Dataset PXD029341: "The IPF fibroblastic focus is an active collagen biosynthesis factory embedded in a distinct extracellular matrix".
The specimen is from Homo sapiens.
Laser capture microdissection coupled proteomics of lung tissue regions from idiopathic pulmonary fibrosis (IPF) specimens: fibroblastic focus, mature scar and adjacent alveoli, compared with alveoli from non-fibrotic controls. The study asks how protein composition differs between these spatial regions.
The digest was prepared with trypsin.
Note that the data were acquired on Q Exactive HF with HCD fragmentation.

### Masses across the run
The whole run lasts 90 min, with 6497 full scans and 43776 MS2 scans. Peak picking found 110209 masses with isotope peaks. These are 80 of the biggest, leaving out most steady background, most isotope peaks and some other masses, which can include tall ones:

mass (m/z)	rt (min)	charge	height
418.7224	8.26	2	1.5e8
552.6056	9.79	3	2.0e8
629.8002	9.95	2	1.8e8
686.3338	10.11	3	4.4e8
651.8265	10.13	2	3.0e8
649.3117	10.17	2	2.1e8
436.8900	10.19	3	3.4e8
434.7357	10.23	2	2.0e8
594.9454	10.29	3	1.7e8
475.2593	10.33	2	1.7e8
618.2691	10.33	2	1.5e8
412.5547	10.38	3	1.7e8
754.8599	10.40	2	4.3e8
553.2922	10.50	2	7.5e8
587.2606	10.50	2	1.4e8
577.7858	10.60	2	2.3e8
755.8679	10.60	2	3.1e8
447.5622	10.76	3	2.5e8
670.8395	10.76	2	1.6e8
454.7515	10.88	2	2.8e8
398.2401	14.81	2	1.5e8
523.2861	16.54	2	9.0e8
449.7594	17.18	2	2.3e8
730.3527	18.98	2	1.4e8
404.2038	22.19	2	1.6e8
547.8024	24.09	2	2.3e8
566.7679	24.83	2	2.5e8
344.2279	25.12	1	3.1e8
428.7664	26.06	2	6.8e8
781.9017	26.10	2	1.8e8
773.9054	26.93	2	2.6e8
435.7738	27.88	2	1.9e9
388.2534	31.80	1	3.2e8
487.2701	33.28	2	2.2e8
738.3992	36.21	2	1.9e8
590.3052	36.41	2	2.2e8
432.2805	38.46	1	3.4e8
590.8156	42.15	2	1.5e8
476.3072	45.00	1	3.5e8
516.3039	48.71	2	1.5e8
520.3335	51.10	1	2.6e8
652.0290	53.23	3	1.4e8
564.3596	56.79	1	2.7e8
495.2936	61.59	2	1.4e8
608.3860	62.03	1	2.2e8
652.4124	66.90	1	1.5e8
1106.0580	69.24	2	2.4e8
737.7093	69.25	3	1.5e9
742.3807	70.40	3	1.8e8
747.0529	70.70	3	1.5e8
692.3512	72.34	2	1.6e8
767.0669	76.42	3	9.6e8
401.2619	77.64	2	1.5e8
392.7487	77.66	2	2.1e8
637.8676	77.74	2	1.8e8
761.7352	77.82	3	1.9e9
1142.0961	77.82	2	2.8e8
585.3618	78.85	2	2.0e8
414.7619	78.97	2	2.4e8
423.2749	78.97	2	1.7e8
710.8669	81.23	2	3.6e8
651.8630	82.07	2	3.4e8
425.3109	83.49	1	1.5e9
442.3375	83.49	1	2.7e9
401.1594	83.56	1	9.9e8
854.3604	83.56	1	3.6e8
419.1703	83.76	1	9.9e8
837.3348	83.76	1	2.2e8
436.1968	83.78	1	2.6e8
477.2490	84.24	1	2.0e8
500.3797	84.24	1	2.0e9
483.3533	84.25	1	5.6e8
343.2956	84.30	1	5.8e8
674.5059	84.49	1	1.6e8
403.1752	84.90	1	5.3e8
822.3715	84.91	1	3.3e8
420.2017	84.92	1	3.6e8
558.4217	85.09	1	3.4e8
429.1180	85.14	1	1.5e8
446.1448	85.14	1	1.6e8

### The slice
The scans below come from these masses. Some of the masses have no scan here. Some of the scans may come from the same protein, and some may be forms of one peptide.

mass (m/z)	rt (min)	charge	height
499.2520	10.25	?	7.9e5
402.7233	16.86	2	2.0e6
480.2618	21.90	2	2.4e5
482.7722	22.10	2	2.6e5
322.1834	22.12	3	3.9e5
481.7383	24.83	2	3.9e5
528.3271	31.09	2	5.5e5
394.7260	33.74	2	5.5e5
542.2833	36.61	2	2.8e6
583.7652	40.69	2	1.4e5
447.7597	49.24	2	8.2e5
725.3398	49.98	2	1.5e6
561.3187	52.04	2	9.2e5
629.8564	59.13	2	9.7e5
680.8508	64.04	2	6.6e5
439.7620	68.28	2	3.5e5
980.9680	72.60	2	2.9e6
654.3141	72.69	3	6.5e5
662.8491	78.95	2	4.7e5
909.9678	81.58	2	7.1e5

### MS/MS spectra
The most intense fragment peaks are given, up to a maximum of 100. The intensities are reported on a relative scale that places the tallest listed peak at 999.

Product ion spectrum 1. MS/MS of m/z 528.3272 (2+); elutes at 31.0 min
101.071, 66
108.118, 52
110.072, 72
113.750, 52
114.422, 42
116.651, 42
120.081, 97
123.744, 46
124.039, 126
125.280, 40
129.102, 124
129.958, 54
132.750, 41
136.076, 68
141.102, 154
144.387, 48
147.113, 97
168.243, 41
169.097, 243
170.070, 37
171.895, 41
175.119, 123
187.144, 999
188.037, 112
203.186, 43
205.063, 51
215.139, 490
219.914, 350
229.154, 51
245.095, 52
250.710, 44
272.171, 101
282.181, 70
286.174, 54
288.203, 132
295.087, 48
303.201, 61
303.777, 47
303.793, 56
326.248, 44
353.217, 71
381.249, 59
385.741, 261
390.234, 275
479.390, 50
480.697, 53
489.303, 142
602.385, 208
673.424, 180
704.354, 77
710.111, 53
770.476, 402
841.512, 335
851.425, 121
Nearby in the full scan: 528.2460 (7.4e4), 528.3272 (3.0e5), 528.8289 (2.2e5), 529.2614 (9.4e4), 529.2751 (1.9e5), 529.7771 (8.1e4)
First choice: TIAPALVSK[+27.9949]K, 0.90
Fragment annotation: 187.144 [a2] | 215.139 [b2] | 770.476 [y7] | 841.512 [y8] | 390.234 [y3] | 385.741 [y7++] | 169.097 [internal AP] | 602.385 [y5] | 673.424 [y6] | 141.102 [internal AP-CO] | 489.303 [y4] | 129.102 [y1-H2O] | 147.113 [y1] | 353.217 [internal IAPA] | 282.181 [internal IAP] | 303.201 [y2] | 381.249 [internal PALV] | 286.174 [b3]

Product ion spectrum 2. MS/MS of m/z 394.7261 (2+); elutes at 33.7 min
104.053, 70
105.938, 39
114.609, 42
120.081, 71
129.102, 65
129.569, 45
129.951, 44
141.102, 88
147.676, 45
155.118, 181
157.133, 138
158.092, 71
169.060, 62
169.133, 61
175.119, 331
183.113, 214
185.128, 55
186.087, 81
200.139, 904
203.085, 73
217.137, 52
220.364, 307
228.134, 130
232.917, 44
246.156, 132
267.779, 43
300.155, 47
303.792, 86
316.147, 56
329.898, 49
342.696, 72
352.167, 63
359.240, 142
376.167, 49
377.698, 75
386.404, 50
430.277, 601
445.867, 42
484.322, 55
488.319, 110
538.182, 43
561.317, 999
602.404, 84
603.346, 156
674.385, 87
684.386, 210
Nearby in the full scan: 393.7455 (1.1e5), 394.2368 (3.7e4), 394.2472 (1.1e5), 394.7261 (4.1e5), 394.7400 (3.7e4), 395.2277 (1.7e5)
First choice: NLMALAR, 0.99
Fragment annotation: 561.317 [y5] | 200.139 [a2] | 430.277 [y4] | 175.119 [y1] | 359.240 [y3] | 157.133 [internal AL-CO] | 246.156 [y2] | 228.134 [b2] | 203.085 [internal MA] | 158.092 [y1-NH3] | 104.053 [M immonium] | 185.128 [internal AL]

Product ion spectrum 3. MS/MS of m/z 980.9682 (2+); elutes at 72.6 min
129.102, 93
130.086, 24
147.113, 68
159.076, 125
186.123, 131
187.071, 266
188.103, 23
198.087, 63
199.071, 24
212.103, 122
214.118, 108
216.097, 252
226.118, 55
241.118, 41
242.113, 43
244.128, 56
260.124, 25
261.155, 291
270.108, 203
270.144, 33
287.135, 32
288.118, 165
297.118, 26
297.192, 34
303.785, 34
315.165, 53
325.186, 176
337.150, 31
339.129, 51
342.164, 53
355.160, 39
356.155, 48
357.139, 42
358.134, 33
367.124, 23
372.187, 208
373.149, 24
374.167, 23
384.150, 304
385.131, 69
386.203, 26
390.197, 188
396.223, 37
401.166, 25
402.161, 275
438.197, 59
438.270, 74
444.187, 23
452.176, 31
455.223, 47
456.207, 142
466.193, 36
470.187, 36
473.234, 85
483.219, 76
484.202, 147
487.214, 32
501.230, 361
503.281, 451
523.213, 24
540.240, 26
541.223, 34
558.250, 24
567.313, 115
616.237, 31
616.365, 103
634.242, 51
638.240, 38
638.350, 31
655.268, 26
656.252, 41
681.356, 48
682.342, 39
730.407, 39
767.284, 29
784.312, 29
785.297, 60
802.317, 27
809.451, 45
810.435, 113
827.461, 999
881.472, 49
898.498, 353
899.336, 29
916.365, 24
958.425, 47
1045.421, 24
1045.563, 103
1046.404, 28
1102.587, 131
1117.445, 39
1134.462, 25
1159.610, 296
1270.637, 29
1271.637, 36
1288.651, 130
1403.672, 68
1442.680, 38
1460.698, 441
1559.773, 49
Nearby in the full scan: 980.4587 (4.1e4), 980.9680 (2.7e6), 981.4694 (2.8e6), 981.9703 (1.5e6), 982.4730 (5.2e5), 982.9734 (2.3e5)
First choice: DATNVGDEGGFAPNILENK, 0.99
Fragment annotation: 827.461 [y7] | 503.281 [y4] | 1460.698 [y14] | 501.230 [b5] | 898.498 [y8] | 384.150 [b4-H2O] | 1159.610 [y11] | 261.155 [y2] | 402.161 [b4] | 187.071 [b2] | 216.097 [internal TN] | 372.187 [y3-H2O] | 270.108 [b3-H2O] | 390.197 [y3] | 325.186 [internal PNI] | 288.118 [b3] | 484.202 [b5-NH3] | 186.123 [internal NV-CO] | 1102.587 [y10] | 1288.651 [y12] | 159.076 [a2] | 212.103 [internal PN] | 567.313 [internal PNILE] | 810.435 [y7-NH3] | 214.118 [internal NV] | 616.365 [y5] | 1045.563 [y9] | 129.102 [y1-H2O] | 473.234 [a5] | 483.219 [b5-H2O] | 438.270 [internal PNIL] | 385.131 [b4-NH3] | 1403.672 [y13] | 147.113 [y1] | 198.087 [internal TN-H2O] | 785.297 [b8-NH3] | 244.128 [y2-NH3] | 315.165 [internal TNV] | 881.472 [y8-NH3] | 1559.773 [y15] | 681.356 [internal PNILEN] | 809.451 [y7-H2O] | 656.252 [b7-NH3] | 730.407 [y6] | 1117.445 [b12-NH3] | 1442.680 [y14-H2O] | 396.223 [internal APNI] | 1271.637 [y12-H2O M+1] | 541.223 [b6-NH3] | 287.135 [internal ATN] | 899.336 [b10-NH3] | 1270.637 [y12-H2O] | 784.312 [b8-H2O] | 1046.404 [b11-NH3] | 802.317 [b8] | 540.240 [b6-H2O] | 386.203 [internal ATNV] | 655.268 [b7-H2O] | 401.166 [internal VGDE] | 1134.462 [b12] | 260.124 [a3] | 916.365 [b10] | 130.086 [y1-NH3] | 1045.421 [b11-H2O] | 558.250 [b6] | 188.103 [internal TN-CO] | 374.167 [a4]

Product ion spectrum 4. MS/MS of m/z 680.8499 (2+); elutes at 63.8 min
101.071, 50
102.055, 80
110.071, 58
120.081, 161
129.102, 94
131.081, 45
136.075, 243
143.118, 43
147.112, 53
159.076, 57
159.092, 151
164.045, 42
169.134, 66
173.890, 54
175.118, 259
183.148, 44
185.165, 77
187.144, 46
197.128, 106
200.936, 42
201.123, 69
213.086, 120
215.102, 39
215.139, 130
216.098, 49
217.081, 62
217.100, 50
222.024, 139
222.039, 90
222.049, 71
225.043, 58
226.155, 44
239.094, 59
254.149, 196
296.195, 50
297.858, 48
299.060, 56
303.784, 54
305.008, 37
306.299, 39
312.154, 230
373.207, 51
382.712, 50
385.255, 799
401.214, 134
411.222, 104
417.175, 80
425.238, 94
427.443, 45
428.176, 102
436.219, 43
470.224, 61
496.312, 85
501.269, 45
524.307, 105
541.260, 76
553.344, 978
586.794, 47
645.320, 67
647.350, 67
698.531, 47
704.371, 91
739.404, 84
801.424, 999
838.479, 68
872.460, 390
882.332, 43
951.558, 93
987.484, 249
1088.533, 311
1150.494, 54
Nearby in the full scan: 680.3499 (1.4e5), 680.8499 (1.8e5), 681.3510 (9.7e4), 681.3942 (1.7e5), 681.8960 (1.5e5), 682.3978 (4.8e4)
First choice: GTITDAPGFDPLR isolated at M+1, 0.90
Fragment annotation: 801.424 [y7] | 385.255 [y3] | 872.460 [y8] | 1088.533 [y10] | 175.118 [y1] | 987.484 [y9] | 254.149 [b3-H2O] | 120.081 [F immonium] | 401.214 [y7++] | 215.139 [internal TI] | 213.086 [internal DP] | 197.128 [internal TI-H2O] | 704.371 [y6] | 417.175 [internal PGFD] | 541.260 [b6-H2O] | 647.350 [y5] | 217.081 [internal TD] | 470.224 [b5-H2O] | 159.076 [b2] | 373.207 [b4] | 187.144 [internal TI-CO] | 131.081 [a2]

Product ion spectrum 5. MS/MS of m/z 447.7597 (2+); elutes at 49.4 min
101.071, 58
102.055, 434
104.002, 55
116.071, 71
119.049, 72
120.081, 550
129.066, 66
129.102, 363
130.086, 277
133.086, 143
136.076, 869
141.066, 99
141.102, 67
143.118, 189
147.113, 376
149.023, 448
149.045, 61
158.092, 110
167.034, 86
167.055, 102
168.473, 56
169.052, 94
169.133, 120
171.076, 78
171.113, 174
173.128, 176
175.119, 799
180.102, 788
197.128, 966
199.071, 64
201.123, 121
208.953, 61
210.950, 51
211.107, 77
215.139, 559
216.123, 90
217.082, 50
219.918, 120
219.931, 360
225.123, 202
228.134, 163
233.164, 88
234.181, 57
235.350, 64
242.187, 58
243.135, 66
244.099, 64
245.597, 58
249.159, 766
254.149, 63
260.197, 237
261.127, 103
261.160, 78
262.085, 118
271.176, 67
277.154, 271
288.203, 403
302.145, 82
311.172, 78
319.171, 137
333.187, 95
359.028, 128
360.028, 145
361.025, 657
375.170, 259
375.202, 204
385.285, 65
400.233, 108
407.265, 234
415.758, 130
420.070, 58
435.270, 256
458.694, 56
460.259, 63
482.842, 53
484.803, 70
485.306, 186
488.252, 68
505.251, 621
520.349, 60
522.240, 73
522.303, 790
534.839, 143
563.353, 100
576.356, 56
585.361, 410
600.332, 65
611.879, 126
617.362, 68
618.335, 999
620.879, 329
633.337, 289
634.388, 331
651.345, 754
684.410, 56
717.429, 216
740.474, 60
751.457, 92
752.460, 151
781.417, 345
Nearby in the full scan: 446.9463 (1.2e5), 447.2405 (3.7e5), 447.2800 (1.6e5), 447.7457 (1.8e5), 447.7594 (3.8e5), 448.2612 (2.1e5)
First choice: LM[+15.9949]NIFLK, 0.90
Fragment annotation: 197.128 [b2-CH4SO] | 120.081 [F immonium] | 147.113 [y1] | 129.102 [y1-H2O] | 781.417 [y6] | 634.388 [y5] | 130.086 [y1-NH3] | 375.170 [b3] | 260.197 [y2] | 407.265 [y3] | 717.429 [y6-CH4SO] | 415.758 [prec-CH4SO++] | 261.127 [b2] | 311.172 [b3-CH4SO] | 617.362 [y5-NH3] | 488.252 [b4] | 460.259 [a4] | 520.349 [y4] | 242.187 [y2-H2O] | 684.410 [b6-CH4SO]

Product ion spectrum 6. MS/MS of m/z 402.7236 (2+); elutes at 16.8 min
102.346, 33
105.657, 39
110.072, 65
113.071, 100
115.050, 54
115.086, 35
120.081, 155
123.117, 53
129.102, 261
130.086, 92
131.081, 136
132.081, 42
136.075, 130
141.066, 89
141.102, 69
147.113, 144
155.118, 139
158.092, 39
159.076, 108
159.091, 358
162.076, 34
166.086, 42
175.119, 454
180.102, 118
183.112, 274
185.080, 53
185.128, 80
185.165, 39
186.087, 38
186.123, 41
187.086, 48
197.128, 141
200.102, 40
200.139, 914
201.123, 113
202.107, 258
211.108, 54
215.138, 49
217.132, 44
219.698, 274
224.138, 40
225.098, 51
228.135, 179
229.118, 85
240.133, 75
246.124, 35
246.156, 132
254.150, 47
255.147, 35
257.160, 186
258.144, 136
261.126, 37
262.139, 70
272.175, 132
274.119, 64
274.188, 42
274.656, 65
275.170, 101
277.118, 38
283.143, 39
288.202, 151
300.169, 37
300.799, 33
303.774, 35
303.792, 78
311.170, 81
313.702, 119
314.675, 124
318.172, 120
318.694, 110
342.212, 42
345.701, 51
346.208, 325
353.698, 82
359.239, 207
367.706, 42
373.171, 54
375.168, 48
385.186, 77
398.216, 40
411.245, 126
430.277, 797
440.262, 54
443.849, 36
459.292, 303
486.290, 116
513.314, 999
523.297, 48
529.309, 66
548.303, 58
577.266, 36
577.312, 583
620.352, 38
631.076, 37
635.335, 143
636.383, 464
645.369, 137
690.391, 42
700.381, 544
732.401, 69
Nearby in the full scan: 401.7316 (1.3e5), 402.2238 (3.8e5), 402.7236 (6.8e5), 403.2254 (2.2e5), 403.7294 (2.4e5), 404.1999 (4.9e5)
Relative to scan 2, the neutral mass is about 16.00 Da heavier. Recurring here: scan 2's b2, y1, y2, y3 and y4. Moved by the same mass: that scan's y5 to 577.312.
First choice: NLM[+15.9949]ALAR, 0.99
Fragment annotation: 513.314 [y5-CH4SO] | 200.139 [a2] | 430.277 [y4] | 577.312 [y5] | 175.119 [y1] | 359.239 [y3] | 228.135 [b2] | 246.156 [y2] | 313.702 [y6-CH4SO++] | 311.170 [b3-CH4SO] | 211.108 [b2-NH3] | 345.701 [y6++] | 375.168 [b3] | 342.212 [y3-NH3] | 690.391 [y6] | 158.092 [y1-NH3]

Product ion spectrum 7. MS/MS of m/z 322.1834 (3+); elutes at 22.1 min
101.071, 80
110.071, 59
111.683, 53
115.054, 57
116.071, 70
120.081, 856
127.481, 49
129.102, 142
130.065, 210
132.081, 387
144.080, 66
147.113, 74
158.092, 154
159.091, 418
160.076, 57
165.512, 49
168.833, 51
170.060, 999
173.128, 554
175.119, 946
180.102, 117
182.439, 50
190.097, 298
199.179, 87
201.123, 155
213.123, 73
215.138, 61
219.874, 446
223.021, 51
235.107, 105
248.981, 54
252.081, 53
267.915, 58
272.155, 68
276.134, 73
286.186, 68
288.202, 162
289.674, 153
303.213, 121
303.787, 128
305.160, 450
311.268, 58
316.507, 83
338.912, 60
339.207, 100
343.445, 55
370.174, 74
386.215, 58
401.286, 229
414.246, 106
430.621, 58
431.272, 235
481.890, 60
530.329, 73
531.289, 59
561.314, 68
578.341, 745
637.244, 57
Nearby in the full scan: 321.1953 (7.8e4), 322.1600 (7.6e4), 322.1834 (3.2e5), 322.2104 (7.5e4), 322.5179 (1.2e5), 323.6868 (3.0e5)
First choice: WTVFQKR, 0.99
Fragment annotation: 175.119 [y1] | 120.081 [F immonium] | 578.341 [y4] | 159.091 [W immonium] | 431.272 [y3] | 158.092 [y1-NH3] | 289.674 [y4++] | 303.213 [y2] | 414.246 [y3-NH3] | 339.207 [y5++] | 316.507 [prec-NH3+++] | 101.071 [Q immonium] | 561.314 [y4-NH3] | 286.186 [y2-NH3]

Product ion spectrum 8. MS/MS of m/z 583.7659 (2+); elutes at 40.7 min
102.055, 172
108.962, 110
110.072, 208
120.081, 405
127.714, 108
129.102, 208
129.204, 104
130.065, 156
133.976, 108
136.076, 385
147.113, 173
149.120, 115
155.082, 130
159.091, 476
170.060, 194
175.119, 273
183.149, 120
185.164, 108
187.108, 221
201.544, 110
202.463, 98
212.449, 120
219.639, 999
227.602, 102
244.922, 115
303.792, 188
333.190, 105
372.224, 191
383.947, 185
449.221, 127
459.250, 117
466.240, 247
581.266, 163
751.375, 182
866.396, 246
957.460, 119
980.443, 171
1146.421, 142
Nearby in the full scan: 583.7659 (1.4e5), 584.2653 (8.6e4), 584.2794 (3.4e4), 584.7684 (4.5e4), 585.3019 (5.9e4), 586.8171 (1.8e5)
First choice: WNDGLDQYR, 0.99
Fragment annotation: 159.091 [W immonium] | 136.076 [Y immonium] | 175.119 [y1] | 466.240 [y3] | 866.396 [y7] | 751.375 [y6] | 980.443 [y8] | 581.266 [y4]

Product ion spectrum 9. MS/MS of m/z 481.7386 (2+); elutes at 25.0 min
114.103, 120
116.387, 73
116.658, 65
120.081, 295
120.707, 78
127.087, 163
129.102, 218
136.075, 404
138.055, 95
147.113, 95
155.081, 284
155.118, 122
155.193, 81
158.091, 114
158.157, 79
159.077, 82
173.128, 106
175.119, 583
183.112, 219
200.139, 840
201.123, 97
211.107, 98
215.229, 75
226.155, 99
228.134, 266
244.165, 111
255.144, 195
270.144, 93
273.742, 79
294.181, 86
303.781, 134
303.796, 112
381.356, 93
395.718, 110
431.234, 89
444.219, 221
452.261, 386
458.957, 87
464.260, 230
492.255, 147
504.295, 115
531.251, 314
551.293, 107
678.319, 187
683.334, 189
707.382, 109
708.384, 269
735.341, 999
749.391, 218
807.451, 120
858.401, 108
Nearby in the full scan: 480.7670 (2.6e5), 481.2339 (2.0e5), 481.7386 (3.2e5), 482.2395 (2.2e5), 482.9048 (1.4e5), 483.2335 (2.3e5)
First choice: NLGFSPGDR, 0.99
Fragment annotation: 735.341 [y7] | 200.139 [a2] | 175.119 [y1] | 531.251 [y5] | 120.081 [F immonium] | 155.081 [internal PG] | 228.134 [b2] | 444.219 [y4] | 678.319 [y6] | 127.087 [internal PG-CO] | 158.091 [y1-NH3] | 211.107 [b2-NH3]

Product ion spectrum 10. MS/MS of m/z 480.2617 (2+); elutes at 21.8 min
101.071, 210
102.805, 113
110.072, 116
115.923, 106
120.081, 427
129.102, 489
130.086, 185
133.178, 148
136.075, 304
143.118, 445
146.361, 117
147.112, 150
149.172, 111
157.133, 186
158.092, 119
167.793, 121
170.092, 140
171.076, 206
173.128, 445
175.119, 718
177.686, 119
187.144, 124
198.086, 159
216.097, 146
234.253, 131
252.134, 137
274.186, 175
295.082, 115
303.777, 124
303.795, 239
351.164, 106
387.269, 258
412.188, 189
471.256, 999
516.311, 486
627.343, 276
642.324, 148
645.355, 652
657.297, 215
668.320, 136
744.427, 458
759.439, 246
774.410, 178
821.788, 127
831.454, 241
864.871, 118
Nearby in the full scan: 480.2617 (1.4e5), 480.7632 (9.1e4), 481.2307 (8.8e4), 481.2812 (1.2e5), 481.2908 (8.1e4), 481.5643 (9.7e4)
First choice: QSVEEIVR, 0.99
Fragment annotation: 471.256 [prec-H2O++] | 175.119 [y1] | 645.355 [y5] | 516.311 [y4] | 744.427 [y6] | 627.343 [y5-H2O] | 387.269 [y3] | 831.454 [y7] | 101.071 [a1] | 274.186 [y2] | 198.086 [b2-H2O] | 216.097 [b2] | 668.320 [b6-H2O] | 158.092 [y1-NH3]

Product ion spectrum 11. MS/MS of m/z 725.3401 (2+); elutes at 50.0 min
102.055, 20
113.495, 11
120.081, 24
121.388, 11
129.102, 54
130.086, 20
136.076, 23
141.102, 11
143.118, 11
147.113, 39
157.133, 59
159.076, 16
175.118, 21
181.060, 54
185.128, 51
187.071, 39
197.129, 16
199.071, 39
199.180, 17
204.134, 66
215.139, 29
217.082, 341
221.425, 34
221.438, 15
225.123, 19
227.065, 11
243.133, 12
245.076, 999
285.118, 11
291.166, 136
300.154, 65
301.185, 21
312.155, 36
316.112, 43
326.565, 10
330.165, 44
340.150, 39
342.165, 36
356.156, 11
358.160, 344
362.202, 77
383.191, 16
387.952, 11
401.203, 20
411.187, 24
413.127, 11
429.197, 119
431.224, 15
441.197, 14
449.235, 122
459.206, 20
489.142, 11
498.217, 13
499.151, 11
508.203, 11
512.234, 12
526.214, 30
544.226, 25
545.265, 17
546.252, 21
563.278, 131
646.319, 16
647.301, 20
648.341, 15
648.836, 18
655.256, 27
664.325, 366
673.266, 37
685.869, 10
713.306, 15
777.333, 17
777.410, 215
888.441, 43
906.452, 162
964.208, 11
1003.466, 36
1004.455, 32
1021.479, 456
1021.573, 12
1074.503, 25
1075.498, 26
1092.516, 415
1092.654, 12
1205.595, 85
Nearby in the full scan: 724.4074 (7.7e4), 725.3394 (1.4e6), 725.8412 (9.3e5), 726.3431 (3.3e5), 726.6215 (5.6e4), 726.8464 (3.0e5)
First choice: DELADEITNSASGK, 0.99
Fragment annotation: 245.076 [b2] | 1021.479 [y10] | 1092.516 [y11] | 664.325 [y7] | 358.160 [b3] | 217.082 [a2] | 777.410 [y8] | 906.452 [y9] | 291.166 [y3] | 563.278 [y6] | 449.235 [y5] | 429.197 [b4] | 1205.595 [y12] | 362.202 [y4] | 204.134 [y2] | 300.154 [internal LAD] | 157.133 [internal LA-CO] | 129.102 [y1-H2O] | 185.128 [internal LA] | 330.165 [a3] | 888.441 [y9-H2O] | 316.112 [internal ADE] | 187.071 [internal AD] | 340.150 [b3-H2O] | 147.113 [y1] | 673.266 [b6] | 1003.466 [y10-H2O] | 1004.455 [y10-NH3] | 526.214 [b5-H2O] | 215.139 [internal IT] | 655.256 [b6-H2O] | 1075.498 [y11-NH3] | 1074.503 [y11-H2O] | 544.226 [b5] | 411.187 [b4-H2O] | 546.252 [y6-NH3] | 647.301 [y7-NH3] | 102.055 [E immonium] | 130.086 [y1-NH3] | 401.203 [a4] | 459.206 [internal DEIT] | 225.123 [internal EL-H2O] | 545.265 [y6-H2O] | 197.129 [internal IT-H2O] | 159.076 [internal SA] | 646.319 [y7-H2O] | 431.224 [y5-H2O] | 243.133 [internal EL] | 227.065 [b2-H2O]

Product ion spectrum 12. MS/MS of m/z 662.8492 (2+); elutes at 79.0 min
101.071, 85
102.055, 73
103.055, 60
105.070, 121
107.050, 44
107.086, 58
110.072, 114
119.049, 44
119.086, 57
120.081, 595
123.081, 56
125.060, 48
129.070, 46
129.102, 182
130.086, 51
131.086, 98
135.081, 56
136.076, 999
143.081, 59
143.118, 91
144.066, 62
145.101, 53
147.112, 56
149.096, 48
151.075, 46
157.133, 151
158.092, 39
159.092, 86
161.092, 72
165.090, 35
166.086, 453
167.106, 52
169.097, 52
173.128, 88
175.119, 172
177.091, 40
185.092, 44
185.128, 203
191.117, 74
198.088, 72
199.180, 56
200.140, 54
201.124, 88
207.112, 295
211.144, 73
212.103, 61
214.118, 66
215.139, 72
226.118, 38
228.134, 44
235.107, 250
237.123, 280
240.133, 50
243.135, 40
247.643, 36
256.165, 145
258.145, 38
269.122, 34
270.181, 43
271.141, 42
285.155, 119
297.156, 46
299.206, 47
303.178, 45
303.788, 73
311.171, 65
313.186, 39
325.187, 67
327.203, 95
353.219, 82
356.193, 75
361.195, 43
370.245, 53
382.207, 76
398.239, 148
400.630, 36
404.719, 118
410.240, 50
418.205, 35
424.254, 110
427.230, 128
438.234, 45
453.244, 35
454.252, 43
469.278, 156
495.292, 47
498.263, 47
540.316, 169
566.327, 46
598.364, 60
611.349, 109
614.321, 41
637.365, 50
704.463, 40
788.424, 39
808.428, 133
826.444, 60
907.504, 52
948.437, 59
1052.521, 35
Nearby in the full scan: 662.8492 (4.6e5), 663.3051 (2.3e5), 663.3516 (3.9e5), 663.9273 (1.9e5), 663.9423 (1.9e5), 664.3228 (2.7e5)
First choice: LAAAAAAAQSVYAF, 0.99
Fragment annotation: 136.076 [Y immonium] | 120.081 [F immonium] | 166.086 [y1] | 207.112 [internal YA-CO] | 237.123 [y2] | 235.107 [internal YA] | 185.128 [b2] | 540.316 [b7] | 469.278 [b6] | 157.133 [a2] | 398.239 [b5] | 256.165 [b3] | 808.428 [b10-H2O] | 285.155 [internal AAAA] | 611.349 [b8] | 327.203 [b4] | 101.071 [Q immonium] | 214.118 [internal AAA] | 826.444 [b10] | 143.081 [internal AA] | 370.245 [a5] | 907.504 [b11-H2O] | 299.206 [a4] | 271.141 [internal AAQ]

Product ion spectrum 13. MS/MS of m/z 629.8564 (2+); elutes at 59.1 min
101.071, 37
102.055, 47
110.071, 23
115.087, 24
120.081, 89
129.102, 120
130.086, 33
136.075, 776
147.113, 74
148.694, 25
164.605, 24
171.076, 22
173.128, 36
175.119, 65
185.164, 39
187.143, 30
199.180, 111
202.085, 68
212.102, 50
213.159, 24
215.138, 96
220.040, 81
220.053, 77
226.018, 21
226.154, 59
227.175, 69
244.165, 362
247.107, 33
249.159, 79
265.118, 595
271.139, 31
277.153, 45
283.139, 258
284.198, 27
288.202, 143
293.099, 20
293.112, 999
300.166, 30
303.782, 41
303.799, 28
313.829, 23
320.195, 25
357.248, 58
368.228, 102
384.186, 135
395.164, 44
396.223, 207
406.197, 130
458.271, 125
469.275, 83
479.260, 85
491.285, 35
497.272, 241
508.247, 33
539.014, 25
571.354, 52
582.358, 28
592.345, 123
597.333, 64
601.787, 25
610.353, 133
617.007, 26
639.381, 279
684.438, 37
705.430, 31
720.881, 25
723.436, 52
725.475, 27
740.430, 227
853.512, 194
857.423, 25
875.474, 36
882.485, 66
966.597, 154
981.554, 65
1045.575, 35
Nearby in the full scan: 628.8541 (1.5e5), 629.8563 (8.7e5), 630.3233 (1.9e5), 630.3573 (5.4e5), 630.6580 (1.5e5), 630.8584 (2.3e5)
First choice: YEILTPNAIPK, 0.99
Fragment annotation: 293.112 [b2] | 136.075 [Y immonium] | 265.118 [a2] | 244.165 [y2] | 639.381 [y6] | 283.139 [internal PNA] | 740.430 [y7] | 396.223 [internal PNAI] | 853.512 [y8] | 966.597 [y9] | 384.186 [internal TPNA] | 406.197 [b3] | 129.102 [y1-H2O] | 199.180 [internal IL-CO] | 215.138 [internal LT] | 147.113 [y1] | 227.175 [internal IL] | 226.154 [y2-H2O] | 357.248 [y3] | 212.102 [internal PN] | 102.055 [E immonium] | 130.086 [y1-NH3] | 187.143 [internal LT-CO] | 320.195 [y6++]
Probable second peptide in the scan: EQHLYYQDQLLPVSR (3+), giving 175.119 [y1] | 395.164 [b3] | 458.271 [y4] | 508.247 [b4] | 571.354 [y5] | 684.438 [y6]

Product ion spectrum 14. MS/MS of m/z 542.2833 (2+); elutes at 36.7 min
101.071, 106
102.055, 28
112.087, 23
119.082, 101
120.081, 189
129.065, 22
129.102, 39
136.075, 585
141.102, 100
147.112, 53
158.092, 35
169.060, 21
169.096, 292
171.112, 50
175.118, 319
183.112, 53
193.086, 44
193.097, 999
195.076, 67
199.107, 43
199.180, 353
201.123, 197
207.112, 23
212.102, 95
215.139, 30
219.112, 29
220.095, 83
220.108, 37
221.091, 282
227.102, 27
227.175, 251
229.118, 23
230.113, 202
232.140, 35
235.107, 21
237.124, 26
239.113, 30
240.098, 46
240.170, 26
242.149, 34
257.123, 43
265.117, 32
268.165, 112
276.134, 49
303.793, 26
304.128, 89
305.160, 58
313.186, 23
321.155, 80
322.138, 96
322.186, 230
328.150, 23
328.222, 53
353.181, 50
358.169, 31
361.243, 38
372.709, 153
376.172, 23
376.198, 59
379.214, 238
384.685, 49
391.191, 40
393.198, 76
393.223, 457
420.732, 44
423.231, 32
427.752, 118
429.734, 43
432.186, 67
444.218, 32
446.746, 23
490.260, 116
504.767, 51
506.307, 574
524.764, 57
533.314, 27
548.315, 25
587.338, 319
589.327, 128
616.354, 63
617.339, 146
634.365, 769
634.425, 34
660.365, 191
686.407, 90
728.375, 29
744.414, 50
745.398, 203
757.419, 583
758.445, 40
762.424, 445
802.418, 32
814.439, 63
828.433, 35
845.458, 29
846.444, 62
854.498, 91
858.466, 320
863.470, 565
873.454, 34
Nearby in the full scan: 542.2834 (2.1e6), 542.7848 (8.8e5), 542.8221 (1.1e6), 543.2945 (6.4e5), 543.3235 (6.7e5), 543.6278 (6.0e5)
First choice: GYTQQLAFR, 0.99
Fragment annotation: 193.097 [a2] | 634.365 [y5] | 136.075 [Y immonium] | 506.307 [y4] | 863.470 [y7] | 393.223 [y3] | 762.424 [y6] | 175.118 [y1] | 221.091 [b2] | 322.186 [y2] | 745.398 [y6-NH3] | 230.113 [internal TQ] | 120.081 [F immonium] | 617.339 [y5-NH3] | 101.071 [Q immonium] | 322.138 [b3] | 212.102 [internal TQ-H2O] | 304.128 [b3-H2O] | 432.186 [b4-H2O] | 846.444 [y7-NH3] | 376.198 [y3-NH3] | 305.160 [y2-NH3] | 504.767 [y8-H2O++] | 257.123 [internal QQ] | 158.092 [y1-NH3] | 242.149 [internal QL] | 423.231 [y7-H2O++] | 265.117 [internal YT] | 358.169 [internal TQQ] | 219.112 [internal AF] | 845.458 [y7-H2O] | 237.124 [internal YT-CO] | 112.087 [R-NH3 immonium] | 313.186 [internal QLA]
Probable second peptide in the scan: LITPAVVSER (2+), giving 227.175 [b2] | 328.222 [b3] | 391.191 [y3] | 490.260 [y4] | 589.327 [y5] | 660.365 [y6] | 757.419 [y7] | 858.466 [y8]

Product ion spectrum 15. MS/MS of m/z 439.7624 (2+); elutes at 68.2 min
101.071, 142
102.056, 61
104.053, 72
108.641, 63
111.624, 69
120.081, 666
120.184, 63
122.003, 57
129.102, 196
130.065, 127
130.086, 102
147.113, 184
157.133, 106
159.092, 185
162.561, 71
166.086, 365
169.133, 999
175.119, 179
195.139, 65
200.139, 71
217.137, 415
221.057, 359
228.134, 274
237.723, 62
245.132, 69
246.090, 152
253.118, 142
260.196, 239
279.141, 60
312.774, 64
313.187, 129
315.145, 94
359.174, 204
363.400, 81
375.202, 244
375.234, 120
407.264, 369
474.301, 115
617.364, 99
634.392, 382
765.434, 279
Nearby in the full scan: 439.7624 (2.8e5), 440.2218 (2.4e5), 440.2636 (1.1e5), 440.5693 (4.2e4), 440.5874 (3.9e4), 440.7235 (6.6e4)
Against scan 5, this peptide measures about 15.99 Da lighter. The peaks in common include that scan's y1, y2, y3 and y5. Moved by the same mass: that scan's b2 to 245.132, b3 to 359.174, y6 to 765.434.
First choice: LMNIFLK, 0.99
Fragment annotation: 120.081 [F immonium] | 217.137 [a2] | 634.392 [y5] | 407.264 [y3] | 765.434 [y6] | 375.202 [internal NIF] | 260.196 [y2] | 359.174 [b3] | 129.102 [y1-H2O] | 147.113 [y1] | 130.086 [y1-NH3] | 617.364 [y5-NH3] | 104.053 [M immonium] | 245.132 [b2]

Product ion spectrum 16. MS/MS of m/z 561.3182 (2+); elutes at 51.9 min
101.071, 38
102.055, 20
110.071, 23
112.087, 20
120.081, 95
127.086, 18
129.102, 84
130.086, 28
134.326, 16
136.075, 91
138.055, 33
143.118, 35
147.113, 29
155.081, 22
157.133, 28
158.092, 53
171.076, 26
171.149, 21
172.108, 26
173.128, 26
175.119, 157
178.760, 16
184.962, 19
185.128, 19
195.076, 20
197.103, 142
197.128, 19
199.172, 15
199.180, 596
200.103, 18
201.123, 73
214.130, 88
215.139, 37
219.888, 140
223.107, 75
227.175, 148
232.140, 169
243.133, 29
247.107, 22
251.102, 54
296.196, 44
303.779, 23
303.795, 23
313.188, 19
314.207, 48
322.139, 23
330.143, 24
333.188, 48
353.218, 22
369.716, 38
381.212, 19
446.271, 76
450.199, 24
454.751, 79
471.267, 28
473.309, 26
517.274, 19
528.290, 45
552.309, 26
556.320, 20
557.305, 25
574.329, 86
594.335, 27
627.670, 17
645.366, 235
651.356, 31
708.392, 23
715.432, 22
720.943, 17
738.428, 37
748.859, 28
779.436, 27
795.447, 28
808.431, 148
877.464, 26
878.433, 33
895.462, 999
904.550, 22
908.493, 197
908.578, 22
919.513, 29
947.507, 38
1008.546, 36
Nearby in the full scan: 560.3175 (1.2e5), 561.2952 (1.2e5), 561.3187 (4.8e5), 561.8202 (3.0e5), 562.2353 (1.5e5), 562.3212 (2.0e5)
First choice: LISYAQLTGR, 0.99
Fragment annotation: 895.462 [y8] | 199.180 [a2] | 645.366 [y6] | 232.140 [y2] | 175.119 [y1] | 808.431 [y7] | 227.175 [b2] | 136.075 [Y immonium] | 214.130 [y2-H2O] | 574.329 [y5] | 446.271 [y4] | 223.107 [internal SY-CO] | 201.123 [internal IS] | 251.102 [internal SY] | 158.092 [y1-NH3] | 314.207 [b3] | 333.188 [y3] | 296.196 [b3-H2O] | 101.071 [Q immonium] | 215.139 [internal LT] | 1008.546 [y9] | 878.433 [y8-NH3] | 552.309 [prec-H2O++] | 173.128 [internal IS-CO] | 172.108 [internal AQ-CO] | 557.305 [y5-NH3] | 450.199 [internal SYAQ] | 322.139 [internal SYA] | 112.087 [R-NH3 immonium] | 556.320 [y5-H2O] | 197.128 [internal LT-H2O] | 313.188 [internal AQL] | 200.103 [internal AQ]

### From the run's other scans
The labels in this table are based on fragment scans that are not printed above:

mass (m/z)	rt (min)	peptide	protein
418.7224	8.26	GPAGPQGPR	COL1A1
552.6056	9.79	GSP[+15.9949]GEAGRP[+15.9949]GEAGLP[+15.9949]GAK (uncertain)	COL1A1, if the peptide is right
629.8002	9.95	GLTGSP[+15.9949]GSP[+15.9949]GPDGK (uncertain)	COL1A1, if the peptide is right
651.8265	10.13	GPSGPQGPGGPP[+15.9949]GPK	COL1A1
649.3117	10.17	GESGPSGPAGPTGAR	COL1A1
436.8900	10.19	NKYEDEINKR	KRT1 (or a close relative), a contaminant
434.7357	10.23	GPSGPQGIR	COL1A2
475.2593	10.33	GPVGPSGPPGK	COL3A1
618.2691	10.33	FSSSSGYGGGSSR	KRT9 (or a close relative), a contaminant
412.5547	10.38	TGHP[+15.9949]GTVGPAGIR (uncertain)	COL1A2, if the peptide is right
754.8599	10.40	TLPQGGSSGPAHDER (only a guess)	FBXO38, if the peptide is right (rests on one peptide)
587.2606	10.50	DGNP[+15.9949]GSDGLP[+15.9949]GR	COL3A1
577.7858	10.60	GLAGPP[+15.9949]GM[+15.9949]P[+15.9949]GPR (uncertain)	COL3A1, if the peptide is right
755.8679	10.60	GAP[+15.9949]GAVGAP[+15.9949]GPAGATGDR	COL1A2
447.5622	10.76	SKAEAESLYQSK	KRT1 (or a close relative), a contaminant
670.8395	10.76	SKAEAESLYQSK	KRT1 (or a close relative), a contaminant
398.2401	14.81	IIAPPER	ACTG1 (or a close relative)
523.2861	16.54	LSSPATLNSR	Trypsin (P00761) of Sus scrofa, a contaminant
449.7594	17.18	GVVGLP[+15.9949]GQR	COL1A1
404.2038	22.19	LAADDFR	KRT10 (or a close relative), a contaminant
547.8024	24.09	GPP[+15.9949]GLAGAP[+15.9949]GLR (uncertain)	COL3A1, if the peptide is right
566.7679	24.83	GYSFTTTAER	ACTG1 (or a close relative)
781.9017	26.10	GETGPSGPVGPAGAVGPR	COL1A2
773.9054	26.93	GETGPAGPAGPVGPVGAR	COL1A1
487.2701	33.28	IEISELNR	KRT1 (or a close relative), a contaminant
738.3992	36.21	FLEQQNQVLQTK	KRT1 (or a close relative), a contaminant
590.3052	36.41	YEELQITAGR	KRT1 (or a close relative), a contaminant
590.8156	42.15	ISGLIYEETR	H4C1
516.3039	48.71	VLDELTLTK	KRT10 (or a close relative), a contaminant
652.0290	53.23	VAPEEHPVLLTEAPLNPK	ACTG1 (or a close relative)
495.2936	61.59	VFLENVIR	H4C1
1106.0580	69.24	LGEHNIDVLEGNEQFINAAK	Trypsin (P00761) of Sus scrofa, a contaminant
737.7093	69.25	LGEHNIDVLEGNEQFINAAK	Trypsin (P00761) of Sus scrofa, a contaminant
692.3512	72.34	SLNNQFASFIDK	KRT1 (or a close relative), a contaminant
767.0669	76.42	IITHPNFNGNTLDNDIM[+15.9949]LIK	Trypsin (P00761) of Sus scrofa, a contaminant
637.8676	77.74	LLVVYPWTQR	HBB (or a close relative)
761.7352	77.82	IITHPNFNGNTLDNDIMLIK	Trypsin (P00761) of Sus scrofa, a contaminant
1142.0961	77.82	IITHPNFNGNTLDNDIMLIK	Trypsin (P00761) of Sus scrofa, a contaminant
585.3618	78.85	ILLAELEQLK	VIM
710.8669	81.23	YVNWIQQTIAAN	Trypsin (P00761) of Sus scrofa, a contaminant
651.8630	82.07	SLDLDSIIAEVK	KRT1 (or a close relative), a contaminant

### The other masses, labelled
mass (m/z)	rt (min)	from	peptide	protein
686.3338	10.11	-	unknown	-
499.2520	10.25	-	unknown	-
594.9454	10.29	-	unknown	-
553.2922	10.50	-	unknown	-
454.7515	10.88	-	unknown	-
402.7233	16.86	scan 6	NLM[+15.9949]ALAR	VAT1
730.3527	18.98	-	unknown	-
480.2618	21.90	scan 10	QSVEEIVR	PGM5
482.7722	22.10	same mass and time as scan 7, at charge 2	WTVFQKR	FGG (or a close relative)
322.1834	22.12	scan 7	WTVFQKR	FGG (or a close relative)
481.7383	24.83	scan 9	NLGFSPGDR	PAPSS2
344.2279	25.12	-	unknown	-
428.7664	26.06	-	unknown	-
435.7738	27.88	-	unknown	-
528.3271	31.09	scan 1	TIAPALVSK[+27.9949]K	ENO1
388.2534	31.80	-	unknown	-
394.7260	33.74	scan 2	NLMALAR	VAT1
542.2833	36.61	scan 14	GYTQQLAFR	C3
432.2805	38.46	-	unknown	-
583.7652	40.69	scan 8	WNDGLDQYR	PAPSS2 (or a close relative)
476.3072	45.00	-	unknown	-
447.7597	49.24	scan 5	LM[+15.9949]NIFLK	C3
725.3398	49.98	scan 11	DELADEITNSASGK	MYH10
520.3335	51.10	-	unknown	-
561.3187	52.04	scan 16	LISYAQLTGR	VWA5A
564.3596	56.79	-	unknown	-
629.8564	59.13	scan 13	YEILTPNAIPK	MYH10 (or a close relative)
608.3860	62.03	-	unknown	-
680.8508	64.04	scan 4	GTITDAPGFDPLR isolated at M+1	ANXA11
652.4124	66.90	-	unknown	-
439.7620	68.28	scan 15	LMNIFLK	C3
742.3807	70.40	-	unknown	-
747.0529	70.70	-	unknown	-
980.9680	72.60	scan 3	DATNVGDEGGFAPNILENK	ENO1
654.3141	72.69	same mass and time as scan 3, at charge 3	DATNVGDEGGFAPNILENK	ENO1
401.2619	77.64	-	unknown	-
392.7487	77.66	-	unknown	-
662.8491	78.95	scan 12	LAAAAAAAQSVYAF	GPX1
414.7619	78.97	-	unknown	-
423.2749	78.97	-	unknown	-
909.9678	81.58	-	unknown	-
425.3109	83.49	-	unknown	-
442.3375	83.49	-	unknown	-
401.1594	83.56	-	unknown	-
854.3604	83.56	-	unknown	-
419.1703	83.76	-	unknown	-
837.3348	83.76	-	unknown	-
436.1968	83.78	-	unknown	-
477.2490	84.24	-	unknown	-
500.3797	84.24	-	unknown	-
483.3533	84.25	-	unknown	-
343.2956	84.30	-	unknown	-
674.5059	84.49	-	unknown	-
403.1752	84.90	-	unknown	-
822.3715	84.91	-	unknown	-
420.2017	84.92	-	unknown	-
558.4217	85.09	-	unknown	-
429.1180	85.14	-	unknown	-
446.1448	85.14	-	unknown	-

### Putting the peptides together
- Scans 1 and 3: 2 peptides of Alpha-enolase (ENO1, P06733). These scans cover residues 72-81 and 203-221 of its 434 residues.
- Scans 5, 14 and 15: 2 peptides of Complement C3 (C3, P01024). These scans cover residues 790-796 and 1052-1060 of its 1663 residues.
- Scans 8 and 9: 2 peptides of Bifunctional 3'-phosphoadenosine 5'-phosphosulfate synthase 2 (PAPSS2, O95340). These scans cover residues 88-96 and 379-387 of its 614 residues. 1 of the peptides could also come from a close relative.
- Scans 11 and 13: 2 peptides of Myosin-10 (MYH10, P35580). These scans cover residues 728-738 and 1711-1724 of its 1976 residues. 1 of the peptides could also come from a close relative.